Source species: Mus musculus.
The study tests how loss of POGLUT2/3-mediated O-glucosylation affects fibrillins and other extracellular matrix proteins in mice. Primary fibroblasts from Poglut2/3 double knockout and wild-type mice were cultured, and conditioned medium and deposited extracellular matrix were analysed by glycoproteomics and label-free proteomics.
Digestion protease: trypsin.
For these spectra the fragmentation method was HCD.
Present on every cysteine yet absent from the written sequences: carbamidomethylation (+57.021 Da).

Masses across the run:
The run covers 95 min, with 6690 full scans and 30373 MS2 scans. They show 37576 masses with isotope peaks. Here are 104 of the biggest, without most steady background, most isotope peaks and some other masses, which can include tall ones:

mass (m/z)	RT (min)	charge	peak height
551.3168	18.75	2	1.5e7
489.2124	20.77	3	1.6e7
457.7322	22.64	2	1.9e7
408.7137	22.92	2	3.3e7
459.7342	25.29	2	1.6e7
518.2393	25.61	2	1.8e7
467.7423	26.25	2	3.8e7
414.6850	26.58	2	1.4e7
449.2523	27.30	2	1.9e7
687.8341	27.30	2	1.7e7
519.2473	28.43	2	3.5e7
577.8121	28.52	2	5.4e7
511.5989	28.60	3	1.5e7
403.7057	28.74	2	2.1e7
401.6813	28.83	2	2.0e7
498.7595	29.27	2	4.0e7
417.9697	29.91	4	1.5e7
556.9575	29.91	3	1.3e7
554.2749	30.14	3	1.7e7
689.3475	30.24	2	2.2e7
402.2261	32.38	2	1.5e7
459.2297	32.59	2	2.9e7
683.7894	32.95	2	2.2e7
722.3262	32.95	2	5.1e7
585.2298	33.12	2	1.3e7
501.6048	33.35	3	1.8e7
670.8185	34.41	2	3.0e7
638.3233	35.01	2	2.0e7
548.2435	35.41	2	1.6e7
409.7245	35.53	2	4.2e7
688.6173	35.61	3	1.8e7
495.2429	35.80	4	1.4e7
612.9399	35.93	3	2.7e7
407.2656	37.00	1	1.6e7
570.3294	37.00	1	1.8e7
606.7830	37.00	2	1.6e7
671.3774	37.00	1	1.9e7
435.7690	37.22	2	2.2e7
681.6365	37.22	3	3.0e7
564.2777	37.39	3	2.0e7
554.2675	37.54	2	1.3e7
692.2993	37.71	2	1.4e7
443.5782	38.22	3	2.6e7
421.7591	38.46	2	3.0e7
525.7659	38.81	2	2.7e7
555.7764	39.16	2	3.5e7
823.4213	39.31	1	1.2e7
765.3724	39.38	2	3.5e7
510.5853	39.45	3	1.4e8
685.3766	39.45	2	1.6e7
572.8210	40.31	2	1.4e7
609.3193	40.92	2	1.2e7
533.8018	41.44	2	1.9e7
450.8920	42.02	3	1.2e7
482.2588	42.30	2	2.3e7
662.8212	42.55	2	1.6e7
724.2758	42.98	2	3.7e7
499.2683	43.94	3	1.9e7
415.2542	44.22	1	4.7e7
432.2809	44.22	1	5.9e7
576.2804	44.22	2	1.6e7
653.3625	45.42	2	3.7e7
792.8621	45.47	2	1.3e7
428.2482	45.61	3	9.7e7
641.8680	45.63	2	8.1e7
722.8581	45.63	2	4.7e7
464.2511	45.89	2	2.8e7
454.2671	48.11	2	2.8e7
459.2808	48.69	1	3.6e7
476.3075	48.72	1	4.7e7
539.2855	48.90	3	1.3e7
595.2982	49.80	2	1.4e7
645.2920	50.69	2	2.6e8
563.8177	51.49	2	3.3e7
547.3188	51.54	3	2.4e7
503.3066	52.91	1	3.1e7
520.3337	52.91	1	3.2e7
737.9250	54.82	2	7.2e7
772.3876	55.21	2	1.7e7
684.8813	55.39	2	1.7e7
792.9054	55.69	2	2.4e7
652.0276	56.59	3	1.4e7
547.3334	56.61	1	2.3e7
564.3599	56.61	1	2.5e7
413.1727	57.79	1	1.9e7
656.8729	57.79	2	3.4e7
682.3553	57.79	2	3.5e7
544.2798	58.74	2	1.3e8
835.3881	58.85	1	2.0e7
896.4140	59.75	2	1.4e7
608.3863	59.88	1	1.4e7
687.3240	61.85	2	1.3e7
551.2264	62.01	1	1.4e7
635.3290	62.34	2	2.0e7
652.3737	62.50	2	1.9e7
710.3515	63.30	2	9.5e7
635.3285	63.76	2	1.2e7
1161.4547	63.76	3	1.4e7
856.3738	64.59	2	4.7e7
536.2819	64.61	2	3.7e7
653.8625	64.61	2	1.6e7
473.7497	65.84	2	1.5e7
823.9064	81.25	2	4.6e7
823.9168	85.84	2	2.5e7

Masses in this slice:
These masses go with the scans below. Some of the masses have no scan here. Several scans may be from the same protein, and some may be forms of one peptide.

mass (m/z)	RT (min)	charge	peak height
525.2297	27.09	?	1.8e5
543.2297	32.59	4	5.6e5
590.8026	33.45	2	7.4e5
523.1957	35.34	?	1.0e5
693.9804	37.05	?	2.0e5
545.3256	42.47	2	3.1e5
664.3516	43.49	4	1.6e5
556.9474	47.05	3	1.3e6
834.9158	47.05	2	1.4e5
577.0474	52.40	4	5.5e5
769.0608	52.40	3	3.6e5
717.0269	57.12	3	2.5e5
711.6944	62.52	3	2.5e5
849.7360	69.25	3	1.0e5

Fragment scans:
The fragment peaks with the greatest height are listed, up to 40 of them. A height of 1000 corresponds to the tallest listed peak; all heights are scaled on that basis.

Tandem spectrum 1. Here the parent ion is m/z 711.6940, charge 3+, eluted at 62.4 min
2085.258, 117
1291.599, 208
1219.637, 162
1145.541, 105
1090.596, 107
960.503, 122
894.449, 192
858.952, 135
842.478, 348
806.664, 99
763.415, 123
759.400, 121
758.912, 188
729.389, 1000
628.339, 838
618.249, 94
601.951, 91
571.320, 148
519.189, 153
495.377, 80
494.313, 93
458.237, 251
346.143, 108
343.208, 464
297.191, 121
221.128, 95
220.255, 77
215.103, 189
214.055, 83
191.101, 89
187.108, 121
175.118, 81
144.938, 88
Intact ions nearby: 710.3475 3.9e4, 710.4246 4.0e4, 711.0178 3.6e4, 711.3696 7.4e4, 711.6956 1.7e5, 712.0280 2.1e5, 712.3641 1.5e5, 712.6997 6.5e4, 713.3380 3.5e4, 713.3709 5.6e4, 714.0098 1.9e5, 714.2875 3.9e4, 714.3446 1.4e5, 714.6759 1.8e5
Marked peaks: 175.118 is y1, 187.108 is a2, 215.103 is b2, 297.191 is int. PAK, 343.208 is y3, 346.143 is b3, 458.237 is y4, 571.320 is y5, 618.249 is b6, 628.339 is y6, 729.389 is y7, 842.478 is y8, 858.952 is y16(2+), 1090.596 is y10, 1219.637 is y11, 1291.599 is b12
Peptide call: VDMASNPAKETFITGLDAPR, probability 0.99
Source protein: Tenascin (Tnc, Q80YX1)

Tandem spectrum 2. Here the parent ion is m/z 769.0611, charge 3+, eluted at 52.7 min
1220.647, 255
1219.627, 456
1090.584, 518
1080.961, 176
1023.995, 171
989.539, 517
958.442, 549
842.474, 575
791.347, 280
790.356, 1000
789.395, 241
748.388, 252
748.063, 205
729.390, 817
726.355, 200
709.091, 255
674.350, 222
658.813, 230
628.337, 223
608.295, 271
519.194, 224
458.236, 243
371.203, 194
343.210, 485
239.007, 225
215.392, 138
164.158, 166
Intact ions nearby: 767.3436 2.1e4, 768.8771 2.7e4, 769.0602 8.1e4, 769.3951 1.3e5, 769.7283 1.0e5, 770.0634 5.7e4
Compared with scan 1, this peptide measures about 172.10 Da heavier. Shared peaks include that scan's y3, y4, y6, y7, y8, y10 and y11. Moved by the same mass: scan 1's b6 to 790.356 (b7 here).
Marked peaks: 343.210 is y3, 371.203 is b3, 458.236 is y4, 608.295 is b11(2+), 628.337 is y6, 658.813 is b12(2+), 674.350 is int. PAKETF, 726.355 is b7-CH4SO, 729.390 is y7, 790.356 is b7, 842.474 is y8, 958.442 is b9, 989.539 is y9, 1090.584 is y10, 1219.627 is y11
Peptide call: RVDM[+15.9949]ASNPAKETFITGLDAPR, probability 0.99
Source protein: Tenascin (Tnc, Q80YX1)

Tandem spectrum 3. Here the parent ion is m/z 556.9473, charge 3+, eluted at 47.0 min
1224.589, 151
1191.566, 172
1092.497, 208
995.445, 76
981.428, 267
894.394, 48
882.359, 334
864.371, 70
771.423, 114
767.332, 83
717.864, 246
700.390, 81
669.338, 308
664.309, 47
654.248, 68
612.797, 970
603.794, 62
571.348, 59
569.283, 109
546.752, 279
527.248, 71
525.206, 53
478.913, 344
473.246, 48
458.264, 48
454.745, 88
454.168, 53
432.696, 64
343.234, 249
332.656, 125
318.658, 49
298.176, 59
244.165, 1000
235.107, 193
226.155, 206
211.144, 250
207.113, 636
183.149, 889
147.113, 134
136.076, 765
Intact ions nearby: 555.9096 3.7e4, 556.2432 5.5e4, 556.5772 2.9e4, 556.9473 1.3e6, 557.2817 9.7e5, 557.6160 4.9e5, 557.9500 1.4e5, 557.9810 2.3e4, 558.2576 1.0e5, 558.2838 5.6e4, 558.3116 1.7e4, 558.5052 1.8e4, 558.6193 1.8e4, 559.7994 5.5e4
Marked peaks: 136.076 is immonium Y, 147.113 is y1, 183.149 is int. PI-CO, 207.113 is a2, 211.144 is int. PI, 226.155 is y2-H2O, 235.107 is b2, 244.165 is y2, 298.176 is int. PIS, 343.234 is y3, 454.745 is y8(2+), 458.264 is y4, 478.913 is y14(3+), 527.248 is int. PISGGD, 569.283 is y11(2+), 571.348 is y5, 603.794 is y12-H2O(2+), 612.797 is y12(2+), 669.338 is y13(2+), 700.390 is y6, 717.864 is y14(2+), 771.423 is y7, 1224.589 is y12
Peptide call: YAPISGGDHAEIDVPK, probability 0.99
Source protein: Tenascin (Tnc, Q80YX1)

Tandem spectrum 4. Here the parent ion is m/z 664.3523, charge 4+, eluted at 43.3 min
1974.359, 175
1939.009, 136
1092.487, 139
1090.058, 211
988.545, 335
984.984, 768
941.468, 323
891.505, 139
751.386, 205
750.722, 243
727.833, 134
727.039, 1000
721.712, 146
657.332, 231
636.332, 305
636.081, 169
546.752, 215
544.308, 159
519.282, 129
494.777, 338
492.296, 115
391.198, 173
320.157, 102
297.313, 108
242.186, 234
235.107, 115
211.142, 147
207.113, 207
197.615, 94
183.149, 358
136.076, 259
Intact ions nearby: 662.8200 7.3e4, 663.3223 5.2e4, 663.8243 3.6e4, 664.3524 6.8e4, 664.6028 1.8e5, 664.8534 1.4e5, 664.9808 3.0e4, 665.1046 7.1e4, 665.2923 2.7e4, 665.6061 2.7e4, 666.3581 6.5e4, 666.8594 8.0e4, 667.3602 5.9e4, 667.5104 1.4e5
Marked peaks: 136.076 is immonium Y, 207.113 is int. YA-CO, 235.107 is int. YA, 242.186 is b2, 494.777 is y9(2+), 544.308 is y10(2+), 636.081 is y24(4+), 636.332 is y24(4+) iso1, 727.039 is y21(3+), 750.722 is y22(3+), 891.505 is y8, 941.468 is y18(2+), 984.984 is y19(2+), 988.545 is y9, 1090.058 is y21(2+)
Peptide call: IKYAPISGGDHAEIDVPKSQQATTK, probability 0.90
Source protein: Tenascin (Tnc, Q80YX1)

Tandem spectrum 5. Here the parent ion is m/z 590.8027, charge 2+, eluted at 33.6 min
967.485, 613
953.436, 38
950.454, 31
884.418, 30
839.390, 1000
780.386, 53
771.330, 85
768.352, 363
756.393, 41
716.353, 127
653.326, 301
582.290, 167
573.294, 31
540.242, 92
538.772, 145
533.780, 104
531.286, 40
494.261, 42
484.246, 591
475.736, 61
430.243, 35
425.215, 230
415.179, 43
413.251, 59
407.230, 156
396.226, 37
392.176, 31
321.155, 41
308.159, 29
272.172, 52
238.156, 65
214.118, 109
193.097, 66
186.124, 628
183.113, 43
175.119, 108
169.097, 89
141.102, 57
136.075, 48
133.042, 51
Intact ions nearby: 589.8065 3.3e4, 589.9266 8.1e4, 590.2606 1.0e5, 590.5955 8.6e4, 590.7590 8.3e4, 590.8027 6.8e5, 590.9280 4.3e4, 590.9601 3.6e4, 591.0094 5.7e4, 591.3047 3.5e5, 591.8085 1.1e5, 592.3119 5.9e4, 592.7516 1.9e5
Marked peaks: 136.075 is immonium Y, 175.119 is y1, 186.124 is a2, 214.118 is b2, 321.155 is y2-NH3, 396.226 is b4-NH3, 413.251 is b4, 425.215 is y3, 475.736 is y8-NH3(2+), 484.246 is y8(2+), 533.780 is y9(2+), 540.242 is y4, 582.290 is precursor-NH3(2+), 653.326 is y5, 756.393 is b7, 768.352 is y6, 839.390 is y7, 950.454 is y8-NH3, 967.485 is y8
Peptide call: NVKADIDSYR, probability 0.99
Source protein: Tenascin (Tnc, Q80YX1)

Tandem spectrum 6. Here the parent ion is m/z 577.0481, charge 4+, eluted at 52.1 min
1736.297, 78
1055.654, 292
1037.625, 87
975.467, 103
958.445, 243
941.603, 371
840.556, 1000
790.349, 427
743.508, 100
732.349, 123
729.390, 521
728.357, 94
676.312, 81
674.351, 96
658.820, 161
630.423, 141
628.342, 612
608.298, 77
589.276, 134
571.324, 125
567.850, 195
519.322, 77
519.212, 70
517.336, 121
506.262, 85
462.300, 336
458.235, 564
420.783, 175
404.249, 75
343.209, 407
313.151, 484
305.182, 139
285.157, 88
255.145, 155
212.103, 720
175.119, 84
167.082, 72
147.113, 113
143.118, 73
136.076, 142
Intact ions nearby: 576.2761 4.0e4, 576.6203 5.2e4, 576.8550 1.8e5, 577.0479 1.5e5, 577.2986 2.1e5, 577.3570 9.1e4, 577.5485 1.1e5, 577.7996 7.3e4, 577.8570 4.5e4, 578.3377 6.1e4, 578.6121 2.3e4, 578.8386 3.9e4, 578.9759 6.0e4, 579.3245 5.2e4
The same neutral mass as scan 2, at another charge. Shared peaks include scan 2's b7, b9, b11(2+), b12(2+), y3, y4, y6 and y7.
Marked peaks: 175.119 is y1, 212.103 is int. NP, 255.145 is y2-NH3, 343.209 is y3, 458.235 is y4, 506.262 is int. KETF, 571.324 is y5, 589.276 is b5, 608.298 is b11(2+), 628.342 is y6, 658.820 is b12(2+), 674.351 is int. PAKETF, 676.312 is b6, 729.390 is y7, 732.349 is b13(2+), 790.349 is b7, 958.445 is b9
Peptide call: RVDM[+15.9949]ASNPAKETFITGLDAPR, probability 0.99
Source protein: Tenascin (Tnc, Q80YX1)

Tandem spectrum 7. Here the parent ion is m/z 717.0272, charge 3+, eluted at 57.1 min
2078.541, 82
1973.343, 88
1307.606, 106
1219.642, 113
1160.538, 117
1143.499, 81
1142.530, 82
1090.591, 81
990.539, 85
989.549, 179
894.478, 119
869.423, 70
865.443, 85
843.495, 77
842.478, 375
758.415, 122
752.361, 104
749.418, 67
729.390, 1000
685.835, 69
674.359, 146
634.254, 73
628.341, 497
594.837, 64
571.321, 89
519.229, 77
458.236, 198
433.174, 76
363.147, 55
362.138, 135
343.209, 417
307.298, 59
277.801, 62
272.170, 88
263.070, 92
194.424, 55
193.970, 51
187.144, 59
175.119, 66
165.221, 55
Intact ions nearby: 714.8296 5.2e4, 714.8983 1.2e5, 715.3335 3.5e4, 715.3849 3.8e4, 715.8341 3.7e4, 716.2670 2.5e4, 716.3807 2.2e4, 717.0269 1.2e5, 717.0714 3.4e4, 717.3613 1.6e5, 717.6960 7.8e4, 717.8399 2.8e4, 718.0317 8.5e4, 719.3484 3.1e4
Relative to scan 1, the neutral mass is about 16.00 Da heavier. Shared peaks include that scan's y3, y4, y5, y6, y7, y8, y10 and y11. Moved by the same mass: that scan's b3 to 362.138, b6 to 634.254, b12 to 1307.606.
Marked peaks: 175.119 is y1, 263.070 is int. DM[+15.9949], 272.170 is y2, 343.209 is y3, 362.138 is b3, 433.174 is b4, 458.236 is y4, 571.321 is y5, 628.341 is y6, 634.254 is b6, 674.359 is y12(2+), 729.390 is y7, 749.418 is y14-H2O(2+), 752.361 is b14-H2O(2+), 758.415 is y14(2+), 842.478 is y8, 894.478 is y17(2+), 989.549 is y9, 1090.591 is y10, 1142.530 is b11-H2O, 1143.499 is b11-NH3, 1160.538 is b11, 1219.642 is y11, 1307.606 is b12
Peptide call: VDM[+15.9949]ASNPAKETFITGLDAPR, probability 0.99
Source protein: Tenascin (Tnc, Q80YX1)

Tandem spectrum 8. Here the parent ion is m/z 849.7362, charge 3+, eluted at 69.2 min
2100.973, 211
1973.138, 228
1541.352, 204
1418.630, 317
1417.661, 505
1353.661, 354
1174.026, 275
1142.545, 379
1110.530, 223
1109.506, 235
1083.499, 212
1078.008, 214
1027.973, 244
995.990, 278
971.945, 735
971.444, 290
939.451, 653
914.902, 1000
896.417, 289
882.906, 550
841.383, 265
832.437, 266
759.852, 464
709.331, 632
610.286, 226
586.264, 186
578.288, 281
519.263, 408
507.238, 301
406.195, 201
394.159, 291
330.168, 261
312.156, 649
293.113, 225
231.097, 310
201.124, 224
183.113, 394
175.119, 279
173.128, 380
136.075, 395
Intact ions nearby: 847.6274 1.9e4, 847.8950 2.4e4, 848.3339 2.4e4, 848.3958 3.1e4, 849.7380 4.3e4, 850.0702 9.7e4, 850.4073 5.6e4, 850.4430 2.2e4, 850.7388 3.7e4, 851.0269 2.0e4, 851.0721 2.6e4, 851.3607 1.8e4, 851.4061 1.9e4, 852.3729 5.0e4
Marked peaks: 136.075 is immonium Y, 173.128 is a2, 175.119 is y1, 183.113 is b2-H2O, 201.124 is b2, 231.097 is int. TE, 293.113 is int. EY, 312.156 is b3-H2O, 330.168 is b3, 394.159 is int. TEY, 406.195 is int. EYL, 610.286 is y10(2+), 709.331 is y12(2+), 759.852 is y13(2+), 841.383 is y14(2+), 882.906 is y15-CH4SO(2+), 896.417 is y7, 914.902 is y15(2+), 939.451 is y16-CH4SO(2+), 971.444 is y16(2+), 995.990 is y17-CH4SO(2+), 1027.973 is y17(2+), 1109.506 is y18(2+), 1174.026 is y19(2+), 1353.661 is y12-CH4SO, 1417.661 is y12
Peptide call: VTEYLIM[+15.9949]YTPTHADGLEM[+15.9949]QFR, probability 0.99
Source protein: Tenascin (Tnc, Q80YX1)

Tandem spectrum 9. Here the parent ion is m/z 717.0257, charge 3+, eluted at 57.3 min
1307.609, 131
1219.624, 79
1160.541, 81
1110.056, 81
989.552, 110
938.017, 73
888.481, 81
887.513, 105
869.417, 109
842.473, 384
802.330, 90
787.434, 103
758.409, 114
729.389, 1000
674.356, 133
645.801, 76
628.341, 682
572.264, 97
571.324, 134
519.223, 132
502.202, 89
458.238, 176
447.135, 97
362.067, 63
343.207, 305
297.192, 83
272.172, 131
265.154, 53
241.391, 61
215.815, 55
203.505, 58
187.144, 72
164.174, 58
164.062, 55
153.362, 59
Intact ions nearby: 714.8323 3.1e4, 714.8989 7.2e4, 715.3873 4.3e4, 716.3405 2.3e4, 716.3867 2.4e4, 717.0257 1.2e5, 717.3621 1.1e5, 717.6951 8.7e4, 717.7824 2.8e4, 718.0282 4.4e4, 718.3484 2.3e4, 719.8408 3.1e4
The same precursor as scan 7 and at about the same time. Shared peaks include that scan's y5, y6, y7, y8, y9, y11, y12(2+) and y14(2+).
Marked peaks: 272.172 is y2, 297.192 is int. PAK, 343.207 is y3, 458.238 is y4, 502.202 is b5-H2O, 571.324 is y5, 572.264 is b11-NH3(2+), 628.341 is y6, 674.356 is y12(2+), 729.389 is y7, 758.409 is y14(2+), 802.330 is b8, 842.473 is y8, 989.552 is y9, 1160.541 is b11, 1219.624 is y11, 1307.609 is b12
Peptide call: VDM[+15.9949]ASNPAKETFITGLDAPR, probability 0.99
Source protein: Tenascin (Tnc, Q80YX1)

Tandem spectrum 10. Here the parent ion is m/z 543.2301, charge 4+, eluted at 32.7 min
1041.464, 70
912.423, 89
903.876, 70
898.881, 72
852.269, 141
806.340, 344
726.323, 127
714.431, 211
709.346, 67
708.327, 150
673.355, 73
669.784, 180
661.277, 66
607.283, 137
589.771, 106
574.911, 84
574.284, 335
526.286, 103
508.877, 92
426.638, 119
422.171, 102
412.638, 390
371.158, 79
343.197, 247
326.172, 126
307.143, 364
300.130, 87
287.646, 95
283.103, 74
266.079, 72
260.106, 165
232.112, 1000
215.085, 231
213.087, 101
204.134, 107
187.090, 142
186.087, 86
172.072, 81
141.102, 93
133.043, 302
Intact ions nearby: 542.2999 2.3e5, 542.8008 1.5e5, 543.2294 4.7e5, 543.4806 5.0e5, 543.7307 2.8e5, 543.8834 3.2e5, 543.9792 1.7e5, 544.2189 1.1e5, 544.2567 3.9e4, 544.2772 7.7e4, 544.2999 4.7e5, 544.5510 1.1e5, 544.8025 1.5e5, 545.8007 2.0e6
Marked peaks: 133.043 is a1, 172.072 is int. NG, 186.087 is int. GQ, 232.112 is a2, 260.106 is b2, 300.130 is int. NGQ, 307.143 is y2, 422.171 is y3, 589.771 is y10(2+), 607.283 is y5, 661.277 is y11-NH3(2+), 669.784 is y11(2+), 708.327 is y6, 726.323 is y12(2+), 806.340 is y13(2+), 898.881 is y15(2+), 912.423 is y8, 1041.464 is y9
Peptide call: CVNGQCICHEGFTGKDCK, probability 0.99
Source protein: Tenascin (Tnc, Q80YX1)

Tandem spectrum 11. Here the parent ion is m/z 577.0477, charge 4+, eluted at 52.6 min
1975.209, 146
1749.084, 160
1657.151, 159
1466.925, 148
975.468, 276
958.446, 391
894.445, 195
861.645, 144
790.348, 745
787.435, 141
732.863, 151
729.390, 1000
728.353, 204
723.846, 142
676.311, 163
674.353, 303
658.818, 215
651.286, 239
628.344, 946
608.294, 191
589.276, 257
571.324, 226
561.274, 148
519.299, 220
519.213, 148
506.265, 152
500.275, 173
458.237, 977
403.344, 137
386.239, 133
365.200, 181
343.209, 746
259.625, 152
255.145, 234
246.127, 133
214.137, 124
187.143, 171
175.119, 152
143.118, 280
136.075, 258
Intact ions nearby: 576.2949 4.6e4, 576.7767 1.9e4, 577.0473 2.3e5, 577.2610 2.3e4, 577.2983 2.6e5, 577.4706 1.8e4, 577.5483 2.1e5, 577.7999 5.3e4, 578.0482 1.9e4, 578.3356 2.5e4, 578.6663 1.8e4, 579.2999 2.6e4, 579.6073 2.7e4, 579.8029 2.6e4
Same neutral mass as scan 2, in a different charge state and at about the same time. Shared peaks include scan 2's b7, b9, b11(2+), b12(2+), y3, y4, y6 and y7.
Marked peaks: 175.119 is y1, 255.145 is y2-NH3, 259.625 is b4(2+), 343.209 is y3, 365.200 is y7(2+), 458.237 is y4, 506.265 is int. KETF, 571.324 is y5, 589.276 is b5, 608.294 is b11(2+), 628.344 is y6, 658.818 is b12(2+), 674.353 is int. PAKETF, 676.311 is b6, 723.846 is b13-NH3(2+), 729.390 is y7, 790.348 is b7, 894.445 is b9-CH4SO, 958.446 is b9
Peptide call: RVDM[+15.9949]ASNPAKETFITGLDAPR, probability 0.99
Source protein: Tenascin (Tnc, Q80YX1)

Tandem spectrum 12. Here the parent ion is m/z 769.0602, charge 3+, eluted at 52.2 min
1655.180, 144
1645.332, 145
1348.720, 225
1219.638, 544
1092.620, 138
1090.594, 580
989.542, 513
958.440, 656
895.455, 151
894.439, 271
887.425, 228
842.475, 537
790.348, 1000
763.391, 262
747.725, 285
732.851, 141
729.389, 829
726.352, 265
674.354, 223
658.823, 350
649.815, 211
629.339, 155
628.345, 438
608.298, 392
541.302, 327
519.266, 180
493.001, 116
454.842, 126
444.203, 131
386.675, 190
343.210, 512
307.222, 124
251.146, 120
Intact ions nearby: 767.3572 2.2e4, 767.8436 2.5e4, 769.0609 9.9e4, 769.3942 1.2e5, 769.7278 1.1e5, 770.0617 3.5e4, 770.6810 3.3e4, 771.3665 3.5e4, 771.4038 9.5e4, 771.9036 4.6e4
The same precursor as scan 2 and at about the same time. Recurring here: that scan's b12(2+), y3, y6, y7, y8, y9, y10 and y11.
Marked peaks: 343.210 is y3, 386.675 is b7-H2O(2+), 444.203 is b8(2+), 608.298 is b11(2+), 628.345 is y6, 649.815 is b12-H2O(2+), 658.823 is b12(2+), 674.354 is y12(2+), 726.352 is b7-CH4SO, 729.389 is y7, 747.725 is precursor-CH4SO(3+), 763.391 is precursor-NH3(3+), 790.348 is b7, 842.475 is y8, 894.439 is b9-CH4SO, 958.440 is b9, 989.542 is y9, 1090.594 is y10, 1219.638 is y11
Peptide call: RVDM[+15.9949]ASNPAKETFITGLDAPR, probability 0.99
Source protein: Tenascin (Tnc, Q80YX1)

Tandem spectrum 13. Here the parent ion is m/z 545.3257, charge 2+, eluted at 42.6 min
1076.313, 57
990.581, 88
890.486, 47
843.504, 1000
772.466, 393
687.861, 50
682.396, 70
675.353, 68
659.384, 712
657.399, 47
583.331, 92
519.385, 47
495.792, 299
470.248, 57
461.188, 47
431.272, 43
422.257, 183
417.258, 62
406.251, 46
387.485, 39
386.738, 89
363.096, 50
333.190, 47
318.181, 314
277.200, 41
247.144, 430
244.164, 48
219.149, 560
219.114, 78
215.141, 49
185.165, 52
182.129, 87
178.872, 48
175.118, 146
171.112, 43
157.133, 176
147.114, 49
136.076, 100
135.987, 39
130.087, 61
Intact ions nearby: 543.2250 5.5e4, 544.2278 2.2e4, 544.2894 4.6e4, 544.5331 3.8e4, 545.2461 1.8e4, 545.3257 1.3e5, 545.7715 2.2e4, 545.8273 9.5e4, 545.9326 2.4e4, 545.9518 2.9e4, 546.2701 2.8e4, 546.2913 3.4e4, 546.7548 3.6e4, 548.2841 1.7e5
Marked peaks: 175.118 is y1, 219.114 is int. FA, 219.149 is a2, 247.144 is b2, 318.181 is b3, 386.738 is y6(2+), 417.258 is y3, 422.257 is y7(2+), 431.272 is b4, 495.792 is y8(2+), 659.384 is y5, 772.466 is y6, 843.504 is y7, 990.581 is y8
Peptide call: VFAILENKR, probability 0.99
Source protein: Tenascin (Tnc, Q80YX1)

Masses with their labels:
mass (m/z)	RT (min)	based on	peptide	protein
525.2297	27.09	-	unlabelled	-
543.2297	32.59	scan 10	CVNGQCICHEGFTGKDCK	Tnc
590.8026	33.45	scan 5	NVKADIDSYR	Tnc
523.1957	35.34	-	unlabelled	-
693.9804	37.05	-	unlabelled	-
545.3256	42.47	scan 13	VFAILENKR	Tnc
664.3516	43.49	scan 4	IKYAPISGGDHAEIDVPKSQQATTK	Tnc
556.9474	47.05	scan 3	YAPISGGDHAEIDVPK	Tnc
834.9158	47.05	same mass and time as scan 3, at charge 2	YAPISGGDHAEIDVPK	Tnc
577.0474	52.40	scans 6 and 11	RVDM[+15.9949]ASNPAKETFITGLDAPR	Tnc
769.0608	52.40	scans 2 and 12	RVDM[+15.9949]ASNPAKETFITGLDAPR	Tnc
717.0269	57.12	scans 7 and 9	VDM[+15.9949]ASNPAKETFITGLDAPR	Tnc
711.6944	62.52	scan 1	VDMASNPAKETFITGLDAPR	Tnc
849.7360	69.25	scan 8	VTEYLIM[+15.9949]YTPTHADGLEM[+15.9949]QFR	Tnc

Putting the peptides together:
- Scans 1, 2, 3, 4, 5, 6, 7, 8, 9, 10, 11, 12 and 13: 8 peptides of Tenascin (Tnc, Q80YX1). These scans cover residues 542-559, 649-669, 692-700, 877-897 and 915-949 of its 2110 residues.